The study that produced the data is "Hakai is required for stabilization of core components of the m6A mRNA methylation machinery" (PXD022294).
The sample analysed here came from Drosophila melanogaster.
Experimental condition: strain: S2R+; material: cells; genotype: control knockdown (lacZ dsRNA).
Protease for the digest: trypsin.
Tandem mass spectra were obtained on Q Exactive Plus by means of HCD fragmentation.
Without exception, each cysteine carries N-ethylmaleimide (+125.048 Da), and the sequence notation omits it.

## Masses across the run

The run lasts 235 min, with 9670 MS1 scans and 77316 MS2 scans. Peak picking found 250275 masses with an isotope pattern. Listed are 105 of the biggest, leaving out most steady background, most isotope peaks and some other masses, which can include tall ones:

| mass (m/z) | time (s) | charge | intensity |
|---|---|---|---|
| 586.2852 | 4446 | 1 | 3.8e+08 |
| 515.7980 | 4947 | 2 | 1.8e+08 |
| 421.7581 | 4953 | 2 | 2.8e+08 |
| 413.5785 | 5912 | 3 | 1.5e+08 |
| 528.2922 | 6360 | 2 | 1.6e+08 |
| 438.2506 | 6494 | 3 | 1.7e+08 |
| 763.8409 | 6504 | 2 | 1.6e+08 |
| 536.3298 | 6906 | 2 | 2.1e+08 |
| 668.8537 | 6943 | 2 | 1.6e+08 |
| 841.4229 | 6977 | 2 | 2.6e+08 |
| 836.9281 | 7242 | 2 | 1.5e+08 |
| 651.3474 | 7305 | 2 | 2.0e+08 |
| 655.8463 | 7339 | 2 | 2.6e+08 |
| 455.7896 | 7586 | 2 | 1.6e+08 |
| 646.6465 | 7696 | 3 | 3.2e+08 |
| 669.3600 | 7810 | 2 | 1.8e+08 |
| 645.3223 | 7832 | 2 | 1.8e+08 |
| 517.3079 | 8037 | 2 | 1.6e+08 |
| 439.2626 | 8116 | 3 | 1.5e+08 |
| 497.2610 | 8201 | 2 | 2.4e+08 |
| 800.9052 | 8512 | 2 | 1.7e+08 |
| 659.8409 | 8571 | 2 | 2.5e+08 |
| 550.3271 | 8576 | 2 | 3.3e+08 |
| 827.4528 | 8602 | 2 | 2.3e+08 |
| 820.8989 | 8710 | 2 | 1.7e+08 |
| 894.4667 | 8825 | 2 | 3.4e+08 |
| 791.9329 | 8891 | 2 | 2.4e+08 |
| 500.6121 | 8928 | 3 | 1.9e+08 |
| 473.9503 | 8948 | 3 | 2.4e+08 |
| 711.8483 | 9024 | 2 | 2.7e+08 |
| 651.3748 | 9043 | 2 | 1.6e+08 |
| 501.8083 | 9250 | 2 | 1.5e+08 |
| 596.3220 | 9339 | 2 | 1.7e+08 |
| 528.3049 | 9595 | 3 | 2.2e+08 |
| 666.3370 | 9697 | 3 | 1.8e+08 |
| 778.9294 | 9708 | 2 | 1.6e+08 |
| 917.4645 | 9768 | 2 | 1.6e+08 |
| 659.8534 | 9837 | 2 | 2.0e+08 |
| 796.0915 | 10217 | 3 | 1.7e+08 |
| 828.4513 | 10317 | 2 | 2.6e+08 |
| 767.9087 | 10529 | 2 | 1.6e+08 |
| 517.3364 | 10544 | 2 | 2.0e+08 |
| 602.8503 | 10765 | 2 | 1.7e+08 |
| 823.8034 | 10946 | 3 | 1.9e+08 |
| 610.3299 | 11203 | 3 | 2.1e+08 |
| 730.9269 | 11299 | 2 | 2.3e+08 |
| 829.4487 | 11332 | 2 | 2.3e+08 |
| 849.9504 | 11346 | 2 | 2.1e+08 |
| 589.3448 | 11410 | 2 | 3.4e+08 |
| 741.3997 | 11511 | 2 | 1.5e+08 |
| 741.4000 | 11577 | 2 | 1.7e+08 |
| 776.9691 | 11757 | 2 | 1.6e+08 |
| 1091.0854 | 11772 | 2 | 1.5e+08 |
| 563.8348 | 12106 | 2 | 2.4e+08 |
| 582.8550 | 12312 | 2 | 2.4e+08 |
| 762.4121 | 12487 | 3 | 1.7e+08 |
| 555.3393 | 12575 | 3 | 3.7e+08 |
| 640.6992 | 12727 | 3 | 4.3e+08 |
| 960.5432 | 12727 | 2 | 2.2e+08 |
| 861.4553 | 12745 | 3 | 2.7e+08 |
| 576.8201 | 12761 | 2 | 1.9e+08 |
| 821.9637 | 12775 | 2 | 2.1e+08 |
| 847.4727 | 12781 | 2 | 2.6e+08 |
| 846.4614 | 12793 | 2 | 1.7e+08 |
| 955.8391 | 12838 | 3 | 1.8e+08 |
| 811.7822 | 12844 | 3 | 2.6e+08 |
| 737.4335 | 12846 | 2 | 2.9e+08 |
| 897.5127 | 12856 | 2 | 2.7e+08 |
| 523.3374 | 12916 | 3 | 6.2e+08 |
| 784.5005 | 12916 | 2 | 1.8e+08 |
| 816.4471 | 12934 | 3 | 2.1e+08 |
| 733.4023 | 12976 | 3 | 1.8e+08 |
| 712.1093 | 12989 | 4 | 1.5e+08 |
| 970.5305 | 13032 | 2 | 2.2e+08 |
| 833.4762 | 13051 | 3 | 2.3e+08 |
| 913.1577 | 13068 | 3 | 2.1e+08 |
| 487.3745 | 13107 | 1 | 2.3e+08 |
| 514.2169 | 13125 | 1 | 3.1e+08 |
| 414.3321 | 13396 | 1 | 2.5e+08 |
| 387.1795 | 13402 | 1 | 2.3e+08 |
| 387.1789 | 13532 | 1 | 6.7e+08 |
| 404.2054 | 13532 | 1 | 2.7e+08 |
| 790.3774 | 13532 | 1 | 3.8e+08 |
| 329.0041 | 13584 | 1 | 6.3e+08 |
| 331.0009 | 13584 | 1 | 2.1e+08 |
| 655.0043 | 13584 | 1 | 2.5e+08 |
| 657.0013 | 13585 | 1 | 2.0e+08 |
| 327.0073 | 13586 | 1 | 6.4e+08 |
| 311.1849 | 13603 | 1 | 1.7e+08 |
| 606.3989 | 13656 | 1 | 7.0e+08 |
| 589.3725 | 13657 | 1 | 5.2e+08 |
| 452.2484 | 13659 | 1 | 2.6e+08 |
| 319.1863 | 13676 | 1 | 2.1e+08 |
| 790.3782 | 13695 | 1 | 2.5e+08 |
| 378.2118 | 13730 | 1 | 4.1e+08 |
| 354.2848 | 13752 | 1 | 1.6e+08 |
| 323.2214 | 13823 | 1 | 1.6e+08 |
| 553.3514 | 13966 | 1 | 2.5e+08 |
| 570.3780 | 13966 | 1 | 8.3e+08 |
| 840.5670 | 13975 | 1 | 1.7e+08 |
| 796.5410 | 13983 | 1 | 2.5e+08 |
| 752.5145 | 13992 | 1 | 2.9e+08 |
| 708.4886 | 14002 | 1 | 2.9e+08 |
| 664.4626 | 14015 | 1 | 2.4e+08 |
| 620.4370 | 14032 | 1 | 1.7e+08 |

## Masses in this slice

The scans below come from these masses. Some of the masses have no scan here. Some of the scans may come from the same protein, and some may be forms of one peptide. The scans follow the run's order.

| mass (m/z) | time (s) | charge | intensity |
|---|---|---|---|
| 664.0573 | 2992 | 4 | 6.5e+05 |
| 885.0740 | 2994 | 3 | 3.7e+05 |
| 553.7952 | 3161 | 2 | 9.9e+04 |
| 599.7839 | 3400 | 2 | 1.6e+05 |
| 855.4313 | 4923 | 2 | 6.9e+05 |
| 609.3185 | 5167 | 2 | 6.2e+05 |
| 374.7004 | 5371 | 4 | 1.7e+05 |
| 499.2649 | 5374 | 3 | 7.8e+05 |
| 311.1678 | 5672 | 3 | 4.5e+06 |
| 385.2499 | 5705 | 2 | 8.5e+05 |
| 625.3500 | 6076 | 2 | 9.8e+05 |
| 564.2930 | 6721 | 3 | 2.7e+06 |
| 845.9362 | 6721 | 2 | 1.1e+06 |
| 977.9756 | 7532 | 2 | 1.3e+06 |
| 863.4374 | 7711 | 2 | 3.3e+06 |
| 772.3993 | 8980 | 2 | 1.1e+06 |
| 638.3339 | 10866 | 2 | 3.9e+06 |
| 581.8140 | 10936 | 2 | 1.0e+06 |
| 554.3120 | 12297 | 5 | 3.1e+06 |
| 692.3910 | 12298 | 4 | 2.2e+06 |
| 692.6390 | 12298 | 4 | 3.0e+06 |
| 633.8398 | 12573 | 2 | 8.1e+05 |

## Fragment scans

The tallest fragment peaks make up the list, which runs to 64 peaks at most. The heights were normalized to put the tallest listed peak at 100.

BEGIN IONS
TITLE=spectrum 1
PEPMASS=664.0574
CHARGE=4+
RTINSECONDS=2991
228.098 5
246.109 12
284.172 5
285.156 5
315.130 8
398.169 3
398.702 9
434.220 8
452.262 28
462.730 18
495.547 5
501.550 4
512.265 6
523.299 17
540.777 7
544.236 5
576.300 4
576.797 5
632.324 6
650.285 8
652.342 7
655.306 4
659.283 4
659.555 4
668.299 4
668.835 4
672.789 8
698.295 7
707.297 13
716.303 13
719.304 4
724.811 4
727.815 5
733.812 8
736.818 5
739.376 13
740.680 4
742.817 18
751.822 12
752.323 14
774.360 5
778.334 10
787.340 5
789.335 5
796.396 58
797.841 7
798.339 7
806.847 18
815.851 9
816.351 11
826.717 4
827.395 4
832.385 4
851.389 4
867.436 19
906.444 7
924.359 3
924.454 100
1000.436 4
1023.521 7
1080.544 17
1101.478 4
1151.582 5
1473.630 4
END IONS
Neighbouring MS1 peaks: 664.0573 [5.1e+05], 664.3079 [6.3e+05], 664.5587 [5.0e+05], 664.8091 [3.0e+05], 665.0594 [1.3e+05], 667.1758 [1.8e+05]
Possible identities:
#1 TGSSTSEAHAATTDGGAAGVGAGSEAPAHK - 99%
Protein: Protein bunched, class 2/F/G isoform (bun, Q24523)
Marked peaks: 228.098 is b3-H2O+, 246.109 is b3+, 284.172 is y2+, 285.156 is internal AGVG, 315.130 is b4-H2O+, 398.702 is y8++, 434.220 is y9++, 452.262 is y4+, 462.730 is y10++, 512.265 is y11++, 523.299 is y5+, 540.777 is y12++, 576.300 is y13++, 576.797 is y13++ isotope, 652.342 is y6+, 659.283 is b14++, 659.555 is prec-H2O++++, 668.835 is y16++, 707.297 is b16-H2O++, 716.303 is b16++, 739.376 is y7+, 740.680 is y25+++, 742.817 is b17-H2O++, 751.822 is b17++, 752.323 is b17++ isotope, 774.360 is y26+++, 778.334 is b18-H2O++, 787.340 is b18++, 796.396 is y8+, 806.847 is b19-H2O++, 815.851 is b19++, 816.351 is b19++ isotope, 827.395 is y19++, 832.385 is y28+++, 851.389 is y29+++, 867.436 is y9+, 906.444 is y10-H2O+, 924.454 is y10+, 1000.436 is b11+, 1023.521 is y11+, 1080.544 is y12+, 1101.478 is b12+, 1151.582 is y13+

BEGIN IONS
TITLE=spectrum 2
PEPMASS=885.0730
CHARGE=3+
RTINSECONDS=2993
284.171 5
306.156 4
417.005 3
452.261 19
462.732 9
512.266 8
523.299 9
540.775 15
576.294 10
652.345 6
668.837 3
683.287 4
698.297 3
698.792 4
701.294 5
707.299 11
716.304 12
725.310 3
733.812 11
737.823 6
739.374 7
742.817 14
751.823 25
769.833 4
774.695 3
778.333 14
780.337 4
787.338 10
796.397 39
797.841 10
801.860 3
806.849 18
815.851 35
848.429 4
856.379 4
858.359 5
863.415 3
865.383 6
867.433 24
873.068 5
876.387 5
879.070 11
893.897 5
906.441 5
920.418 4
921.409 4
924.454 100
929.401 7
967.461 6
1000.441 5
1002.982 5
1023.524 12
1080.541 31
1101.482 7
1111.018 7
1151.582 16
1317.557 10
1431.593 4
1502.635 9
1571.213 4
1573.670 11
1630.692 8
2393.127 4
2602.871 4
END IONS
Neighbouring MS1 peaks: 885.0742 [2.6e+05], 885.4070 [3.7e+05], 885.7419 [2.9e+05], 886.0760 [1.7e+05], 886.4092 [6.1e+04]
Same neutral mass as scan 1, at another charge and at about the same time. Recurring here: scan 1's y10++, y11+, y11++, y12+, y12++, y13+, y13++ and y16++.
Possible identities:
#1 TGSSTSEAHAATTDGGAAGVGAGSEAPAHK - 99%
Protein: Protein bunched, class 2/F/G isoform (bun, Q24523)
Marked peaks: 284.171 is y2+, 306.156 is internal PAH, 452.261 is y4+, 462.732 is y10++, 512.266 is y11++, 523.299 is y5+, 540.775 is y12++, 576.294 is y13++, 652.345 is y6+, 668.837 is y16++, 707.299 is b16-H2O++, 716.304 is b16++, 739.374 is y7+, 742.817 is b17-H2O++, 751.823 is b17++, 778.333 is b18-H2O++, 787.338 is b18++, 796.397 is y8+, 806.849 is b19-H2O++, 815.851 is b19++, 856.379 is b20-H2O++, 858.359 is b9+, 865.383 is b20++, 867.433 is y9+, 879.070 is prec-H2O+++, 893.897 is b21++, 906.441 is y10-H2O+, 920.418 is b22-H2O++, 924.454 is y10+, 929.401 is b10+, 1000.441 is b11+, 1023.524 is y11+, 1080.541 is y12+, 1101.482 is b12+, 1151.582 is y13+, 1317.557 is b14+, 1431.593 is b16+, 1502.635 is b17+, 1573.670 is b18+, 1630.692 is b19+

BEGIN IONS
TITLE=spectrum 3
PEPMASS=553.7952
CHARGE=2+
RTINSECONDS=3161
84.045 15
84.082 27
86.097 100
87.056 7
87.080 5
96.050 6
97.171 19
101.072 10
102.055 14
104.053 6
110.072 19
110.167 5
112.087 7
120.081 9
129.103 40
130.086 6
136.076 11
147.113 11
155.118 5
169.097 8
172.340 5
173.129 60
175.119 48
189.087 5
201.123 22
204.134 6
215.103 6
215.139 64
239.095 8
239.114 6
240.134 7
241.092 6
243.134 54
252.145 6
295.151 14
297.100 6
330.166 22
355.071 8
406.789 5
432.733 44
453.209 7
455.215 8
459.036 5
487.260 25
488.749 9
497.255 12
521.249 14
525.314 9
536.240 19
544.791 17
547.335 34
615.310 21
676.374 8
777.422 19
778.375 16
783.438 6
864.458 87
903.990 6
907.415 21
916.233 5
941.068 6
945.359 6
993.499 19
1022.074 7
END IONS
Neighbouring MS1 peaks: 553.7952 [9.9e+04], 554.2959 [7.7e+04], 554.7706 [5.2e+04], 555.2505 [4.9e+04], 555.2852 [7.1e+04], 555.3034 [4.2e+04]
Possible identities:
#1 IESTEPFKR - 99%
Protein: Protein bunched, class 2/F/G isoform (bun, Q24523)
Marked peaks: 84.045 is immonium E-H2O, 84.082 is immonium K-NH3, 86.097 is immonium L/I, 102.055 is immonium E, 112.087 is immonium R-NH3, 120.081 is immonium F, 175.119 is y1+, 189.087 is internal ST, 215.139 is a2+, 243.134 is b2+, 330.166 is b3+, 432.733 is y7++, 497.255 is y8++, 544.791 is prec-H2O++, 547.335 is y4+, 676.374 is y5+, 777.422 is y6+, 864.458 is y7+, 993.499 is y8+

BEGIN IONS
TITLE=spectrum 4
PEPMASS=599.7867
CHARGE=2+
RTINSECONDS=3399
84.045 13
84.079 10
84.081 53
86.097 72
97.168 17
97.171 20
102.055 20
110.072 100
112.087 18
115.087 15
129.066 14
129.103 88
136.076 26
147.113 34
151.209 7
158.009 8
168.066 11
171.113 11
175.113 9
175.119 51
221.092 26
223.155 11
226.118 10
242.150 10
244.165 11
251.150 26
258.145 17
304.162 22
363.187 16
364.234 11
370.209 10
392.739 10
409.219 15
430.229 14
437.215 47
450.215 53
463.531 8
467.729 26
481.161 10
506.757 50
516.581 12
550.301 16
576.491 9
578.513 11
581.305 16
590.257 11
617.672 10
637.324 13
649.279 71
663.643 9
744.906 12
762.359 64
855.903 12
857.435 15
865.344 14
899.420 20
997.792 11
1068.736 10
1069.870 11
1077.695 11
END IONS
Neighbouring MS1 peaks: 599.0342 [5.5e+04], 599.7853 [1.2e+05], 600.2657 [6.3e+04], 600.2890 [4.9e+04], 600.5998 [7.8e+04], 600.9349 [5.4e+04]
Possible identities:
#1 ADLHISEEER - 95%
Protein: Cadherin-87A (Cad87A, Q9VGG5)
Marked peaks: 84.045 is immonium E-H2O, 86.097 is immonium L/I, 102.055 is immonium E, 110.072 is immonium H, 112.087 is immonium R-NH3, 175.119 is y1+, 223.155 is internal LH-CO, 251.150 is internal LH, 304.162 is y2+, 364.234 is internal LHI, 409.219 is a4+, 437.215 is b4+, 450.215 is y7++, 506.757 is y8++, 550.301 is b5+, 649.279 is y5+, 762.359 is y6+, 899.420 is y7+

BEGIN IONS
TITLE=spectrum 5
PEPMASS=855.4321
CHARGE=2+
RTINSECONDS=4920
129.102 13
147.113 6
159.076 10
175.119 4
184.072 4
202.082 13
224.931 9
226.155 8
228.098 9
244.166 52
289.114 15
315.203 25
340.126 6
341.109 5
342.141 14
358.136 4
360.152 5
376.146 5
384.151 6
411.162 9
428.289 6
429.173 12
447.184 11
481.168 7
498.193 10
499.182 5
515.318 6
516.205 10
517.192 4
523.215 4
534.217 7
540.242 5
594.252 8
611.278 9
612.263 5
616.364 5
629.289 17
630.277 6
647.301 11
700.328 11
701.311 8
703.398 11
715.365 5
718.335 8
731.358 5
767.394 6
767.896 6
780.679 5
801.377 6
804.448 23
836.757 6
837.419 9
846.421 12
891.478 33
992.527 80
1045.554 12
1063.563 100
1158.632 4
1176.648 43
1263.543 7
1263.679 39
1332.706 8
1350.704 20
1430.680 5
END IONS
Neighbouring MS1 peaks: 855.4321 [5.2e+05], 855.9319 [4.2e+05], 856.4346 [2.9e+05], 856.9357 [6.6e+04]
Possible identities:
#1 ASSNSSLATSTSTSLAPK - 99%
Protein: Protein bunched, class 2/F/G isoform (bun, Q24523)
Marked peaks: 129.102 is y1-H2O+, 147.113 is y1+, 159.076 is b2+, 184.072 is internal SN-H2O, 202.082 is internal SN, 226.155 is y2-H2O+, 228.098 is b3-H2O+, 244.166 is y2+, 289.114 is internal SSN, 315.203 is y3+, 342.141 is b4-H2O+, 360.152 is b4+, 376.146 is internal SSNS, 428.289 is y4+, 429.173 is b5-H2O+, 447.184 is b5+, 515.318 is y5+, 516.205 is b6-H2O+, 517.192 is b6-NH3+, 534.217 is b6+, 616.364 is y6+, 629.289 is b7-H2O+, 630.277 is b7-NH3+, 647.301 is b7+, 700.328 is b8-H2O+, 701.311 is b8-NH3+, 703.398 is y7+, 718.335 is b8+, 767.394 is y16-H2O++, 767.896 is y16-H2O++ isotope, 801.377 is b9-H2O+, 804.448 is y8+, 846.421 is prec-H2O++, 891.478 is y9+, 992.527 is y10+, 1045.554 is y11-H2O+, 1063.563 is y11+, 1158.632 is y12-H2O+, 1176.648 is y12+, 1263.679 is y13+, 1332.706 is y14-H2O+, 1350.704 is y14+

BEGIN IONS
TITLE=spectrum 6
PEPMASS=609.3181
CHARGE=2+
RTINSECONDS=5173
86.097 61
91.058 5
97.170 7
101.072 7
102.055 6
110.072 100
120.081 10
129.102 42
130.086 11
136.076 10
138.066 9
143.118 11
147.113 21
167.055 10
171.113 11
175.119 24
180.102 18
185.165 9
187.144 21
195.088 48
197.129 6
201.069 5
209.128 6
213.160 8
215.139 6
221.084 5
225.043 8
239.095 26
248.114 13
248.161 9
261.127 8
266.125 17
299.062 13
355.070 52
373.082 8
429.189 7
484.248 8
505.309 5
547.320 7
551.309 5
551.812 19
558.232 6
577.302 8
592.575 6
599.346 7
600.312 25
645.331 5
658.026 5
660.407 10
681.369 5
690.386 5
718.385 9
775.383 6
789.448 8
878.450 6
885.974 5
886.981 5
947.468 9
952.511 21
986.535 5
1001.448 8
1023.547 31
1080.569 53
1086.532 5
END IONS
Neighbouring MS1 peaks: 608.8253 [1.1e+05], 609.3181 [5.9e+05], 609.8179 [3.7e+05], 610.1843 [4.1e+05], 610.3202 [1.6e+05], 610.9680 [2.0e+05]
Possible identities:
#1 HGAYELTISAR - 99%
Protein: Cadherin-87A (Cad87A, Q9VGG5)
Marked peaks: 86.097 is immonium L/I, 102.055 is immonium E, 110.072 is immonium H, 136.076 is immonium Y, 175.119 is y1+, 187.144 is internal LT-CO, 195.088 is b2+, 197.129 is internal LT-H2O, 215.139 is internal LT, 248.114 is b3-H2O+, 266.125 is b3+, 429.189 is b4+, 547.320 is y5+, 558.232 is b5+, 600.312 is prec-H2O++, 660.407 is y6+, 789.448 is y7+, 952.511 is y8+, 1023.547 is y9+, 1080.569 is y10+

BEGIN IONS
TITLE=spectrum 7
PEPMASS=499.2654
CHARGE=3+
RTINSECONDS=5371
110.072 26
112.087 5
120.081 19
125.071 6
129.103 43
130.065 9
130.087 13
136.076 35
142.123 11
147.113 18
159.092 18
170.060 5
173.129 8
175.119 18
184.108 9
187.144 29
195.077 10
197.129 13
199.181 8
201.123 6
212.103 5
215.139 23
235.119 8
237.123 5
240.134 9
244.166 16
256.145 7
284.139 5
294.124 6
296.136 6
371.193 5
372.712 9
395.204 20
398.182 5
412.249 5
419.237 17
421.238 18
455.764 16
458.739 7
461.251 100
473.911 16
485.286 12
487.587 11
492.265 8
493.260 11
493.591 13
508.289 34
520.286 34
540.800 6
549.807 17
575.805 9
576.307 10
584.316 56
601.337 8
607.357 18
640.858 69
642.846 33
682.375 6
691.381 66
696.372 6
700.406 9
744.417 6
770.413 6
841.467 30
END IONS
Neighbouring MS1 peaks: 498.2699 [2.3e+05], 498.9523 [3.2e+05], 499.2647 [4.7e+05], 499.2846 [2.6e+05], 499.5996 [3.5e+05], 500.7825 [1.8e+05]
Possible identities:
#1 NPWEKPHVLYGR - 99%
Protein: FI05221p (Dmel\CG15814, Q9VX13)
Marked peaks: 110.072 is immonium H, 112.087 is immonium R-NH3, 136.076 is immonium Y, 159.092 is immonium W, 175.119 is y1+, 184.108 is a2+, 195.077 is b2-NH3+, 212.103 is b2+, 372.712 is y6++, 395.204 is y3+, 398.182 is b3+, 421.238 is y7++, 461.251 is y11+++, 485.286 is y8++, 493.260 is prec-H2O+++, 493.591 is prec-NH3+++, 508.289 is y4+, 540.800 is y9-H2O++, 549.807 is y9++, 607.357 is y5+, 642.846 is y10++, 744.417 is y6+, 841.467 is y7+

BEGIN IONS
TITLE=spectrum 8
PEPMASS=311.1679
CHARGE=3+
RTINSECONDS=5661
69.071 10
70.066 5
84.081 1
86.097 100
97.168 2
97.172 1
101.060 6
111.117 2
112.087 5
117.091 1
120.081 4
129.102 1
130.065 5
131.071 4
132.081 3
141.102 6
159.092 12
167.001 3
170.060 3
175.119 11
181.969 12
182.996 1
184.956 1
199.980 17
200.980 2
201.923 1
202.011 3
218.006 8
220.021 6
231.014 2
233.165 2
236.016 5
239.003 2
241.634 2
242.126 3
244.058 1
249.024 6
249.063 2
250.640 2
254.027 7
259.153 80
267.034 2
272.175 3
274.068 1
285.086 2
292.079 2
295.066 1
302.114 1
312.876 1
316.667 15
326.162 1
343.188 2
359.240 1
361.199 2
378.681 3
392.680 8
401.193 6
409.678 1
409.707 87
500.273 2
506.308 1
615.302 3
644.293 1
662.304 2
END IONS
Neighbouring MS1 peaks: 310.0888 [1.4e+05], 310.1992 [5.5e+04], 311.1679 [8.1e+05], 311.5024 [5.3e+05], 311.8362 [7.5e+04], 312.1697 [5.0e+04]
Possible identities: unidentified

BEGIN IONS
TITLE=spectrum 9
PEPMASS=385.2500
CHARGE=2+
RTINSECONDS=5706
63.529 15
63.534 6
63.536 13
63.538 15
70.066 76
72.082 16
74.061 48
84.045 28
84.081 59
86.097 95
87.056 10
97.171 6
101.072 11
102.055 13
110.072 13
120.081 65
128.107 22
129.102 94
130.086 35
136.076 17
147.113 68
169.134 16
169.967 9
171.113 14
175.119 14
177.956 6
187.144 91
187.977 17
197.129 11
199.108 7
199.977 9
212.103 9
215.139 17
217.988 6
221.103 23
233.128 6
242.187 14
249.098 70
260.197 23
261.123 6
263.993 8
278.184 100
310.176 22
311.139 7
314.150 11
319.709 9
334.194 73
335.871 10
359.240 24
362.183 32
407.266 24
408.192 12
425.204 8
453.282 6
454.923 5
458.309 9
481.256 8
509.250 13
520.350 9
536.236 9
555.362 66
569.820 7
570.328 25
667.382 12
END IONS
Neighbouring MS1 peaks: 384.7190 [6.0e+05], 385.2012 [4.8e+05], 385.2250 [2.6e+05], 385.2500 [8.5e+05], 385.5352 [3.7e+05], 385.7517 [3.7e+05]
Possible identities:
#1 TLPVALR - 40%
Protein: Protein bunched, class 2/F/G isoform (bun, Q24523) (or a close relative), if the peptide is right
Marked peaks: 70.066 is immonium P, 72.082 is immonium V, 74.061 is a1+, 86.097 is immonium L/I, 175.119 is y1+, 187.144 is a2+, 197.129 is b2-H2O+, 215.139 is b2+, 278.184 is y5++, 359.240 is y3+, 458.309 is y4+, 555.362 is y5+

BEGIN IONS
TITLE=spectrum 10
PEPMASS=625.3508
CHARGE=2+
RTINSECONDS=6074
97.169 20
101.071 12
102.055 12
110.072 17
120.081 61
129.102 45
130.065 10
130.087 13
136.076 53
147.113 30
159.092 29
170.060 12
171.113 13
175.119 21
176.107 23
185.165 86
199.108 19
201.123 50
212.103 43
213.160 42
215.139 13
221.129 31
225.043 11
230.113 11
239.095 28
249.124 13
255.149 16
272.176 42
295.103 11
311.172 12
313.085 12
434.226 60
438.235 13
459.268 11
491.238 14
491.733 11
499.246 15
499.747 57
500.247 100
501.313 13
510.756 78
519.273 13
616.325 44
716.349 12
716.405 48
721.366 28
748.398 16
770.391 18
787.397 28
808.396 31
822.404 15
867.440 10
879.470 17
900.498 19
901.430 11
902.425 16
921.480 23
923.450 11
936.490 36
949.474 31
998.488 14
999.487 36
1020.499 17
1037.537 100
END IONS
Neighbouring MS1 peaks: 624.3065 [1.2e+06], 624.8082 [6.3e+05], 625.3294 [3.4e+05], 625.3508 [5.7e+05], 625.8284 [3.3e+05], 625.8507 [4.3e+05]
Possible identities:
#1 LVTGYSQVNIR - 99%
Protein: Cadherin-87A (Cad87A, Q9VGG5)
Marked peaks: 101.071 is immonium Q, 136.076 is immonium Y, 175.119 is y1+, 185.165 is a2+, 213.160 is b2+, 501.313 is y4+, 510.756 is y9-NH3++, 519.273 is y9++, 716.405 is y6+, 879.470 is y7+, 936.490 is y8+, 1037.537 is y9+

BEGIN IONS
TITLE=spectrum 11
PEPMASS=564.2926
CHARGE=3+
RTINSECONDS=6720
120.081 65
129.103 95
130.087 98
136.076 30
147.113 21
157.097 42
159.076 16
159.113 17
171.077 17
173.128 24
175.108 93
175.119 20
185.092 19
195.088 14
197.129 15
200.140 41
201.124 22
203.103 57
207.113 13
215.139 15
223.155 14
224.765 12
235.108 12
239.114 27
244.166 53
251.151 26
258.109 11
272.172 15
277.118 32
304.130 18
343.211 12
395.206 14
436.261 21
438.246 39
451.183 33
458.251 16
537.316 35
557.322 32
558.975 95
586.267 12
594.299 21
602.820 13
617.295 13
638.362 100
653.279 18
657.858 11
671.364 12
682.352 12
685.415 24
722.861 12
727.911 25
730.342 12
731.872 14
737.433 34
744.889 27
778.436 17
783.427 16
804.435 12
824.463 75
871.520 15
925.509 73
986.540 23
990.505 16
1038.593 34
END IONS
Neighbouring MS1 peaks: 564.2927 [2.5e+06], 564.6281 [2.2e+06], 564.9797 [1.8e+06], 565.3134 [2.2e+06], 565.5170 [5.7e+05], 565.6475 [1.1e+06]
Possible identities:
#1 TTSSFEITSVTVGHPK - 99%
Protein: Protein bunched, class 2/F/G isoform (bun, Q24523)
Marked peaks: 120.081 is immonium F, 129.103 is y1-H2O+, 130.087 is y1-NH3+, 147.113 is y1+, 157.097 is internal VG, 173.128 is internal VT-CO, 175.108 is a2+, 185.092 is b2-H2O+, 195.088 is internal GH, 197.129 is internal IT-H2O, 201.124 is internal VT, 203.103 is b2+, 207.113 is internal SF-CO, 215.139 is internal IT, 235.108 is internal SF, 244.166 is y2+, 277.118 is internal FE, 395.206 is internal TVGH, 438.246 is y4+, 451.183 is internal SSFE, 537.316 is y5+, 638.362 is y6+, 653.279 is b6+, 657.858 is y12++, 737.433 is y7+, 744.889 is y14++, 824.463 is y8+, 925.509 is y9+, 1038.593 is y10+
Probably mixed in: HTLNQIDSVKVWPR, charge 3, m/z 564.98; its peaks: 175.119 is y1+, 239.114 is b2+, 272.172 is y2+, 458.251 is y3+, 557.322 is y4+, 594.299 is b5+, 685.415 is y5+, 871.520 is y7+, 986.540 is y8+

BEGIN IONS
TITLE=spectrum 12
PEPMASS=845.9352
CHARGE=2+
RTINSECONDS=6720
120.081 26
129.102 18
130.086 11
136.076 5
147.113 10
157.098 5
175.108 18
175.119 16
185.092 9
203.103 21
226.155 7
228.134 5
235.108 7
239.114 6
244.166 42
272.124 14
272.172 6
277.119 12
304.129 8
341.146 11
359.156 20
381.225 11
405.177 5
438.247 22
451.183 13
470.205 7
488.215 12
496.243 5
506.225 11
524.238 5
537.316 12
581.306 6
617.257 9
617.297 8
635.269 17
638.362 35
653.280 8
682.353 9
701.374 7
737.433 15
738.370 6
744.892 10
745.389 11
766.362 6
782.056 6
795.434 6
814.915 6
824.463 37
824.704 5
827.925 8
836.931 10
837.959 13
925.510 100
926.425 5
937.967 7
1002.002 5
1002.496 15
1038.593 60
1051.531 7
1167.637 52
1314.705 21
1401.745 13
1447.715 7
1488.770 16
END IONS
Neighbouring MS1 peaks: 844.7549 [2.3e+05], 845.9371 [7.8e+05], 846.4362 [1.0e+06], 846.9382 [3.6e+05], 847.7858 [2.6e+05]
Same neutral mass as scan 11, at another charge and at about the same time. The peaks in common include scan 11's y4+, y5+, y6+, y7+, y8+, y9+, y10+ and y14++.
Possible identities:
#1 TTSSFEITSVTVGHPK - 99%
Protein: Protein bunched, class 2/F/G isoform (bun, Q24523)
Marked peaks: 120.081 is immonium F, 129.102 is y1-H2O+, 130.086 is y1-NH3+, 147.113 is y1+, 157.098 is internal VG, 175.108 is a2+, 185.092 is b2-H2O+, 203.103 is b2+, 226.155 is y2-H2O+, 235.108 is internal SF, 244.166 is y2+, 272.124 is b3-H2O+, 277.119 is internal FE, 359.156 is b4-H2O+, 381.225 is y3+, 438.247 is y4+, 451.183 is internal SSFE, 496.243 is a5+, 506.225 is b5-H2O+, 524.238 is b5+, 537.316 is y5+, 635.269 is b6-H2O+, 638.362 is y6+, 653.280 is b6+, 701.374 is y13++, 737.433 is y7+, 738.370 is a7+, 744.892 is y14++, 745.389 is y14++ isotope, 766.362 is b7+, 824.463 is y8+, 836.931 is prec-H2O++, 925.510 is y9+, 1038.593 is y10+, 1167.637 is y11+, 1314.705 is y12+, 1401.745 is y13+, 1447.715 is b14+, 1488.770 is y14+

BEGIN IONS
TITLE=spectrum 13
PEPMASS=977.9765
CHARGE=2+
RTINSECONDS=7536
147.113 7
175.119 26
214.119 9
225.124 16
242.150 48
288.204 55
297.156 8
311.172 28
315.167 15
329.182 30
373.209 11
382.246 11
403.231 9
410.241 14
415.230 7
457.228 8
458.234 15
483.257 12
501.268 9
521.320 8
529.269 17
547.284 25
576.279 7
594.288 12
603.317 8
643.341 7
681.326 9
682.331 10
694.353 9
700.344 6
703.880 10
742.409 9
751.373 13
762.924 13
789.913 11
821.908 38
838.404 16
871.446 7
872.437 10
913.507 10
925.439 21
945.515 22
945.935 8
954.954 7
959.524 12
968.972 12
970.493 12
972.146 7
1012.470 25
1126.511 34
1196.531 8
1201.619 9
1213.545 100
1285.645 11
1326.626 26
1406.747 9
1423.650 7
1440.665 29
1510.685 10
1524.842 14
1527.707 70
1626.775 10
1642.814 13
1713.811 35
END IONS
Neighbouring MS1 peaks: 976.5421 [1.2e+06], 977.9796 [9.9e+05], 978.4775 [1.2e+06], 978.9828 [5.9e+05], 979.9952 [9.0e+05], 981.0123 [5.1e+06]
Possible identities:
#1 LQSVSNLSNSSSGFGSDLR - 99%
Protein: Alhambra, isoform P (Alh, A0A0B4KGP1)
Marked peaks: 175.119 is y1+, 225.124 is b2-NH3+, 242.150 is b2+, 288.204 is y2+, 297.156 is internal QSV-H2O, 311.172 is b3-H2O+, 315.167 is internal QSV, 329.182 is b3+, 403.231 is y3+, 410.241 is b4-H2O+, 529.269 is y5-H2O+, 547.284 is y5+, 694.353 is y6+, 742.409 is b7+, 751.373 is y7+, 838.404 is y8+, 925.439 is y9+, 968.972 is prec-H2O++, 1012.470 is y10+, 1126.511 is y11+, 1213.545 is y12+, 1326.626 is y13+, 1423.650 is y14-NH3+, 1440.665 is y14+, 1510.685 is y15-NH3+, 1527.707 is y15+, 1626.775 is y16+, 1713.811 is y17+

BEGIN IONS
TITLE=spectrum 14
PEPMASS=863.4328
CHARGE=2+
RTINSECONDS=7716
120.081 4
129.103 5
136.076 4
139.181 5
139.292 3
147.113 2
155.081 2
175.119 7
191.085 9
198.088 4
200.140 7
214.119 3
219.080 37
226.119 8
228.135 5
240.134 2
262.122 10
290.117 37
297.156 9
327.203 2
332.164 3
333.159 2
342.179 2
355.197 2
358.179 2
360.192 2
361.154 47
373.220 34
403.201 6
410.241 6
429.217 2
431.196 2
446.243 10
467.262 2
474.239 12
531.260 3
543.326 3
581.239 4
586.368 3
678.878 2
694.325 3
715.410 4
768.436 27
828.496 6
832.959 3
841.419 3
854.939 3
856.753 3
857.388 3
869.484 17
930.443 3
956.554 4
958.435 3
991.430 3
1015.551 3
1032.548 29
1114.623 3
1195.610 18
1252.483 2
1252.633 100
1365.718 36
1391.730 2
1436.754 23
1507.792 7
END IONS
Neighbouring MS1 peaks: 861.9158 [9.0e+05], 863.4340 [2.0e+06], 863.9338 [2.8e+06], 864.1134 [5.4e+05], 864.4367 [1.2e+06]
Possible identities:
#1 M(ox)AAAIGYYTPQGIPTR - 99%
Protein: FI05221p (Dmel\CG15814, Q9VX13)
Marked peaks: 136.076 is immonium Y, 155.081 is b2-CH4SO+, 175.119 is y1+, 191.085 is a2+, 214.119 is internal AAA, 219.080 is b2+, 226.119 is b3-CH4SO+, 262.122 is a3+, 290.117 is b3+, 297.156 is b4-CH4SO+, 327.203 is internal AAAI, 333.159 is a4+, 361.154 is b4+, 373.220 is y3+, 410.241 is b5-CH4SO+, 446.243 is a5+, 467.262 is b6-CH4SO+, 474.239 is b5+, 531.260 is b6+, 543.326 is y5+, 694.325 is b7+, 768.436 is y7+, 857.388 is b8+, 869.484 is y8+, 930.443 is a9+, 958.435 is b9+, 1032.548 is y9+, 1195.610 is y10+, 1252.633 is y11+, 1365.718 is y12+, 1436.754 is y13+, 1507.792 is y14+
Probably mixed in: NINYSQHQLVSNSFQIESVRPK, charge 3, m/z 863.44; its peaks: 147.113 is y1+, 228.135 is b2+, 342.179 is b3+, 586.368 is y5+, 715.410 is y6+, 828.496 is y7+, 956.554 is y8+, 1391.730 is y12+

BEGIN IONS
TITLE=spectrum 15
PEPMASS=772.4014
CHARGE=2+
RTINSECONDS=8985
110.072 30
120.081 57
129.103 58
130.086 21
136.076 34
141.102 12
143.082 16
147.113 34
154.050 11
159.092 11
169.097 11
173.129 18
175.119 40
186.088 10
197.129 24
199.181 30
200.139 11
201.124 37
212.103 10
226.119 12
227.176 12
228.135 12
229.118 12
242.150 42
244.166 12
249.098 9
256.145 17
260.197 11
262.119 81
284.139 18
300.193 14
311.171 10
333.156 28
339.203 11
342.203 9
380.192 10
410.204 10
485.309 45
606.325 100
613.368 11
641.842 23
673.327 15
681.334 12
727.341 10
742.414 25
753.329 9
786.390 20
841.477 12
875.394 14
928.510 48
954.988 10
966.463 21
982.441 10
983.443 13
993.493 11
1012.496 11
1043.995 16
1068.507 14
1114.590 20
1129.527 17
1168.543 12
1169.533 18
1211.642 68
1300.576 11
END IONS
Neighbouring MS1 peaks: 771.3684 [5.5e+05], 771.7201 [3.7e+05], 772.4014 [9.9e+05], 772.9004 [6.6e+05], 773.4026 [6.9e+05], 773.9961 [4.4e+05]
Possible identities:
#1 FNAPWSVEQPQIK - 99%
Protein: Cadherin-87A (Cad87A, Q9VGG5)
Marked peaks: 120.081 is immonium F, 129.103 is y1-H2O+, 130.086 is y1-NH3+, 141.102 is internal AP-CO, 147.113 is y1+, 159.092 is immonium W, 169.097 is internal AP, 186.088 is internal NA, 201.124 is internal VE-CO, 226.119 is internal QP, 229.118 is internal VE, 242.150 is internal QI, 256.145 is internal PW-CO, 260.197 is y2+, 262.119 is b2+, 284.139 is internal PW, 333.156 is b3+, 339.203 is internal PQI, 485.309 is y4+, 606.325 is y10++, 613.368 is y5+, 641.842 is y11++, 727.341 is internal PWSVEQ, 742.414 is y6+, 841.477 is y7+, 928.510 is y8+, 1114.590 is y9+, 1211.642 is y10+

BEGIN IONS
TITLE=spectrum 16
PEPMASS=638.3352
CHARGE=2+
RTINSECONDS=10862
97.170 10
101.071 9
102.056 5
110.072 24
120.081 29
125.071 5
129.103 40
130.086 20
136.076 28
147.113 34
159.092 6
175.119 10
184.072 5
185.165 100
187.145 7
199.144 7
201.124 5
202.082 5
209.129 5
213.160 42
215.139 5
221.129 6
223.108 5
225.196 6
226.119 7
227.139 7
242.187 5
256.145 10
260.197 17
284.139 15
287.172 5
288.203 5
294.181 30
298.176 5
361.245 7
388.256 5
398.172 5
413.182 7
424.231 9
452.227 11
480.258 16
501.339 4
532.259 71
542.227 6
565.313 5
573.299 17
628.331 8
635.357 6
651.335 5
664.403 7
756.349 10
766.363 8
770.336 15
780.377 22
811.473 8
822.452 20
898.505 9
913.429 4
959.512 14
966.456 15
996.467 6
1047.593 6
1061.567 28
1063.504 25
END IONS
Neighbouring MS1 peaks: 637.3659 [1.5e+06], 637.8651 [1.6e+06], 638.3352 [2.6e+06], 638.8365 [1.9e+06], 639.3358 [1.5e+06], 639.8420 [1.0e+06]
Possible identities:
#1 VIPWEEIDFK - 99%
Protein: GPI ethanolamine phosphate transferase 1 (CG2292, Q6NNX3)
Marked peaks: 102.056 is immonium E, 120.081 is immonium F, 129.103 is y1-H2O+, 130.086 is y1-NH3+, 147.113 is y1+, 159.092 is immonium W, 185.165 is a2+, 213.160 is b2+, 256.145 is internal PW-CO, 284.139 is internal PW, 294.181 is y2+, 413.182 is internal PWE, 532.259 is y8++, 542.227 is internal PWEE, 651.335 is y5+, 770.336 is internal PWEEID, 780.377 is y6+, 966.456 is y7+, 1063.504 is y8+
Probably mixed in: IVYSFYLQLK, charge 2, m/z 637.36; its peaks: 260.197 is y2+, 388.256 is y3+, 501.339 is y4+, 664.403 is y5+, 811.473 is y6+, 898.505 is y7+, 1061.567 is y8+

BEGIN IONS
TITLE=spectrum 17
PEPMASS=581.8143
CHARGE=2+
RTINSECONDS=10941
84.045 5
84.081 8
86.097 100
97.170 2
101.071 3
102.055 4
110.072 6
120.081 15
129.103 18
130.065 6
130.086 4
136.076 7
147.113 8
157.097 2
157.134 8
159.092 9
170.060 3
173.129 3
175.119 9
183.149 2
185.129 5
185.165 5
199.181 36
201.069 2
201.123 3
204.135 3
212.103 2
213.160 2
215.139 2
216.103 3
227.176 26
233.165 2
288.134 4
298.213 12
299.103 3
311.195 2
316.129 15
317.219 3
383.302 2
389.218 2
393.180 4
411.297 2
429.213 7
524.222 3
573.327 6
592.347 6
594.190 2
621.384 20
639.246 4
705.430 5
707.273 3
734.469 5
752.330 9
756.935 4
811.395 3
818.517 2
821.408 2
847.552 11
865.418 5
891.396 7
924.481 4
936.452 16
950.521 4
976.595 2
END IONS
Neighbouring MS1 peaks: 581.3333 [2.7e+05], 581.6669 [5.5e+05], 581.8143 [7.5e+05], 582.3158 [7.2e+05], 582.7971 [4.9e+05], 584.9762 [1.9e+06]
Possible identities: unidentified

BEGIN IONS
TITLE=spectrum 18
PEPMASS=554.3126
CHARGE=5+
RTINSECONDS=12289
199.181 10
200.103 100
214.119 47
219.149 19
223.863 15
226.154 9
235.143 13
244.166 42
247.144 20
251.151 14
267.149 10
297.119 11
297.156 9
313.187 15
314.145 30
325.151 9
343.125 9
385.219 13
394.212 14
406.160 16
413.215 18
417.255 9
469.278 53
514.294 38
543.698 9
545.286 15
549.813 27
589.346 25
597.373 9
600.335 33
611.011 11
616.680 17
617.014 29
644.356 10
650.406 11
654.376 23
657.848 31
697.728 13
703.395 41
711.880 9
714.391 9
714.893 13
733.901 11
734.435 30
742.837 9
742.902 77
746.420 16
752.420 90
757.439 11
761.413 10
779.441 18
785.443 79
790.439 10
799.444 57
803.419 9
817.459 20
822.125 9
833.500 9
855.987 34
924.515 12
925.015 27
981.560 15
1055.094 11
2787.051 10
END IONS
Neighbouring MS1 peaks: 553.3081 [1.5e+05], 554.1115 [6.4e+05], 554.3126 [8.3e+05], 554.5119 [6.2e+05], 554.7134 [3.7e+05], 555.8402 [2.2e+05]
Possible identities:
#1 AQNVVFFLHLLGLDTAGHVHKPGAPK isolated at M+1 - 99%
Protein: GPI ethanolamine phosphate transferase 1 (CG2292, Q6NNX3)
Marked peaks: 200.103 is b2+, 214.119 is internal NV, 219.149 is internal VF-CO, 226.154 is y2-H2O+, 235.143 is y5++, 244.166 is y2+, 247.144 is internal VF, 251.151 is internal LH, 297.119 is b3-NH3+, 313.187 is internal NVV, 314.145 is b3+, 385.219 is a4+, 394.212 is internal VFF, 413.215 is b4+, 417.255 is y8++, 469.278 is y5+, 514.294 is y10++, 545.286 is internal FFLH, 549.813 is y11++, 597.373 is y6+, 600.335 is y12++, 616.680 is y18+++, 617.014 is y18+++ isotope, 654.376 is y19+++, 657.848 is y13++, 703.395 is y20+++, 714.391 is y14++, 714.893 is y14++ isotope, 733.901 is y15-H2O++, 734.435 is y7+, 742.902 is y15++, 752.420 is y21+++, 785.443 is y22+++, 790.439 is y16-H2O++, 799.444 is y16++, 833.500 is y8+, 855.987 is y17++, 924.515 is y18++, 925.015 is y18++ isotope

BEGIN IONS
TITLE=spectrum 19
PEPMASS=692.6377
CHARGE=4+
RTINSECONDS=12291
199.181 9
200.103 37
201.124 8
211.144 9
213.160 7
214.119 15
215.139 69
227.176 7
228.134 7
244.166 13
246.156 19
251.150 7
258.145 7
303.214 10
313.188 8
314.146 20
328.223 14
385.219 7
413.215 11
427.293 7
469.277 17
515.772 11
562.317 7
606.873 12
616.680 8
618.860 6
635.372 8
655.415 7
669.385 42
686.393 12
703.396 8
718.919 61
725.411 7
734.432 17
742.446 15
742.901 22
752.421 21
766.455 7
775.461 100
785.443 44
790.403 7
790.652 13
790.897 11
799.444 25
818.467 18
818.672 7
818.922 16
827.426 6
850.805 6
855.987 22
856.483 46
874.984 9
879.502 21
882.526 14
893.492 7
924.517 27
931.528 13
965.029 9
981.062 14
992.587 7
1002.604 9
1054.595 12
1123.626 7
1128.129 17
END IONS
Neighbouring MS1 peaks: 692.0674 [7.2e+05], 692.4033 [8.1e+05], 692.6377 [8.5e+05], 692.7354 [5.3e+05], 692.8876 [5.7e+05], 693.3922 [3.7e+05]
Possible identities:
#1 AQNVVFFLHLLGLDTAGHVHKPGAPK isolated at M+1 - 99%
Protein: GPI ethanolamine phosphate transferase 1 (CG2292, Q6NNX3)
Marked peaks: 200.103 is b2+, 244.166 is y2+, 313.188 is internal NVV, 314.146 is b3+, 385.219 is a4+, 413.215 is b4+, 469.277 is y5+, 616.680 is y18+++, 703.396 is y20+++, 734.432 is y7+, 742.901 is y15++, 752.421 is y21+++, 785.443 is y22+++, 799.444 is y16++, 818.467 is y23+++, 855.987 is y17++, 856.483 is y24+++, 924.517 is y18++, 981.062 is y19++, 1054.595 is y20++, 1128.129 is y21++

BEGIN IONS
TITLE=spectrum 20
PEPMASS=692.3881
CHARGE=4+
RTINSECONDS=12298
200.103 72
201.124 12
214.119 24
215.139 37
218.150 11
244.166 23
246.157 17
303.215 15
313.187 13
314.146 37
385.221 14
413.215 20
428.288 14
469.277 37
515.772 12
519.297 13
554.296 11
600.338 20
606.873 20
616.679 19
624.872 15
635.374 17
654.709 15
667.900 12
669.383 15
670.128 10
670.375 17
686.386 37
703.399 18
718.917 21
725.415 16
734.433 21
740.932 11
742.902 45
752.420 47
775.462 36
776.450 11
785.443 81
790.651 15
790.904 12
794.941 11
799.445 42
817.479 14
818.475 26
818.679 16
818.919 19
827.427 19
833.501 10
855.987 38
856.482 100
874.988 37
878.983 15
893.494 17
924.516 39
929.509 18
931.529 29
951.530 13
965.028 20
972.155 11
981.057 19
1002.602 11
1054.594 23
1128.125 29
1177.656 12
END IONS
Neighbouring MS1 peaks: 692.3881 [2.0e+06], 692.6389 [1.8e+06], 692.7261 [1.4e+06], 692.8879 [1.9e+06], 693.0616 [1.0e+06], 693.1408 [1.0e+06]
Possible identities:
#1 AQNVVFFLHLLGLDTAGHVHKPGAPK - 99%
Protein: GPI ethanolamine phosphate transferase 1 (CG2292, Q6NNX3)
Marked peaks: 200.103 is b2+, 214.119 is internal NV, 244.166 is y2+, 313.187 is internal NVV, 314.146 is b3+, 385.221 is a4+, 413.215 is b4+, 469.277 is y5+, 600.338 is y12++, 616.679 is y18+++, 670.375 is b12++, 703.399 is y20+++, 734.433 is y7+, 742.902 is y15++, 752.420 is y21+++, 785.443 is y22+++, 799.445 is y16++, 833.501 is y8+, 855.987 is y17++, 856.482 is y24+++, 924.516 is y18++, 981.057 is y19++, 1054.594 is y20++, 1128.125 is y21++, 1177.656 is y22++

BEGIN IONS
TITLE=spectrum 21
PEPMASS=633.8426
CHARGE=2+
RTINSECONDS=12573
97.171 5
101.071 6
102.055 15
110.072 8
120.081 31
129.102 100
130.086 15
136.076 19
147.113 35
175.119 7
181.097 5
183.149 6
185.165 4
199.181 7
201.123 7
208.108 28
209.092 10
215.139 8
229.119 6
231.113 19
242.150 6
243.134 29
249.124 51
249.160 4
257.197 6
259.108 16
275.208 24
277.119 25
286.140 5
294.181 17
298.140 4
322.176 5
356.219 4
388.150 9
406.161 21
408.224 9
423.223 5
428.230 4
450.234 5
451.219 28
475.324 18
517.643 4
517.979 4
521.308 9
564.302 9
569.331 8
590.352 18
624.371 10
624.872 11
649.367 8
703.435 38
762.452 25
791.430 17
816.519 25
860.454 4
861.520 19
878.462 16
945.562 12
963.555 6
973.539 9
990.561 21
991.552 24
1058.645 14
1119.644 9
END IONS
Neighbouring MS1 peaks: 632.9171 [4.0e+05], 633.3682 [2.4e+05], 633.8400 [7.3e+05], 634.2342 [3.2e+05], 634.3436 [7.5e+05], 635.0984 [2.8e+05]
Possible identities: no reliable match

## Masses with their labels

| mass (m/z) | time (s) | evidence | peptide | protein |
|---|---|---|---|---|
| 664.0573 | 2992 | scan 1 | TGSSTSEAHAATTDGGAAGVGAGSEAPAHK | bun |
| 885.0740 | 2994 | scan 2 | TGSSTSEAHAATTDGGAAGVGAGSEAPAHK | bun |
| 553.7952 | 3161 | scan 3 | IESTEPFKR | bun |
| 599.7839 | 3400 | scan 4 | ADLHISEEER | Cad87A |
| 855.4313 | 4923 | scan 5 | ASSNSSLATSTSTSLAPK | bun |
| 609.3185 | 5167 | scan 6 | HGAYELTISAR | Cad87A |
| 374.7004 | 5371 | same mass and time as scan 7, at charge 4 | NPWEKPHVLYGR | FI05221p (Q9VX13) |
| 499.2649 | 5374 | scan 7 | NPWEKPHVLYGR | FI05221p (Q9VX13) |
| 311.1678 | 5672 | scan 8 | unknown | - |
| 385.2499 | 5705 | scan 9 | TLPVALR (only a guess) | bun (or a close relative), if the peptide is right |
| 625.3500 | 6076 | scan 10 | LVTGYSQVNIR | Cad87A |
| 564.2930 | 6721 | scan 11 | TTSSFEITSVTVGHPK | bun |
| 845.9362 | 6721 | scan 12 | TTSSFEITSVTVGHPK | bun |
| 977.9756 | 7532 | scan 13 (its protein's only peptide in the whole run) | LQSVSNLSNSSSGFGSDLR | Alh (rests on one peptide) |
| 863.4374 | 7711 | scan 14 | M(ox)AAAIGYYTPQGIPTR | FI05221p (Q9VX13) |
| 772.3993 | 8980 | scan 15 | FNAPWSVEQPQIK | Cad87A |
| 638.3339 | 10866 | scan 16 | VIPWEEIDFK | GPI ethanolamine phosphate transferase 1 (Q6NNX3) |
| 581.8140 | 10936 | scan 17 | unknown | - |
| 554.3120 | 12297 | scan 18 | AQNVVFFLHLLGLDTAGHVHKPGAPK isolated at M+1 | GPI ethanolamine phosphate transferase 1 (Q6NNX3) |
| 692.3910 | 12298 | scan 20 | AQNVVFFLHLLGLDTAGHVHKPGAPK | GPI ethanolamine phosphate transferase 1 (Q6NNX3) |
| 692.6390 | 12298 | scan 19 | AQNVVFFLHLLGLDTAGHVHKPGAPK isolated at M+1 | GPI ethanolamine phosphate transferase 1 (Q6NNX3) |
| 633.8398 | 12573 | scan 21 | unknown | - |

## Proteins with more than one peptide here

- Scans 1, 2, 3, 5, 11 and 12: 4 peptides of Protein bunched, class 2/F/G isoform (bun, Q24523). These scans cover residues 110-127, 263-278, 405-413 and 437-466 of its 1331 residues. Scan 9 may belong here too.
- Scans 4, 6, 10 and 15: 4 peptides of Cadherin-87A (Cad87A, Q9VGG5). These scans cover residues 411-421, 998-1010, 1280-1290 and 1513-1522 of its 1975 residues.
- Scans 7 and 14: 2 peptides of FI05221p (Dmel\CG15814, Q9VX13). These scans cover residues 198-213 and 281-292 of its 321 residues.
- Scans 16, 18, 19 and 20: 2 peptides of GPI ethanolamine phosphate transferase 1 (CG2292, Q6NNX3). These scans cover residues 218-243 and 891-900 of its 917 residues.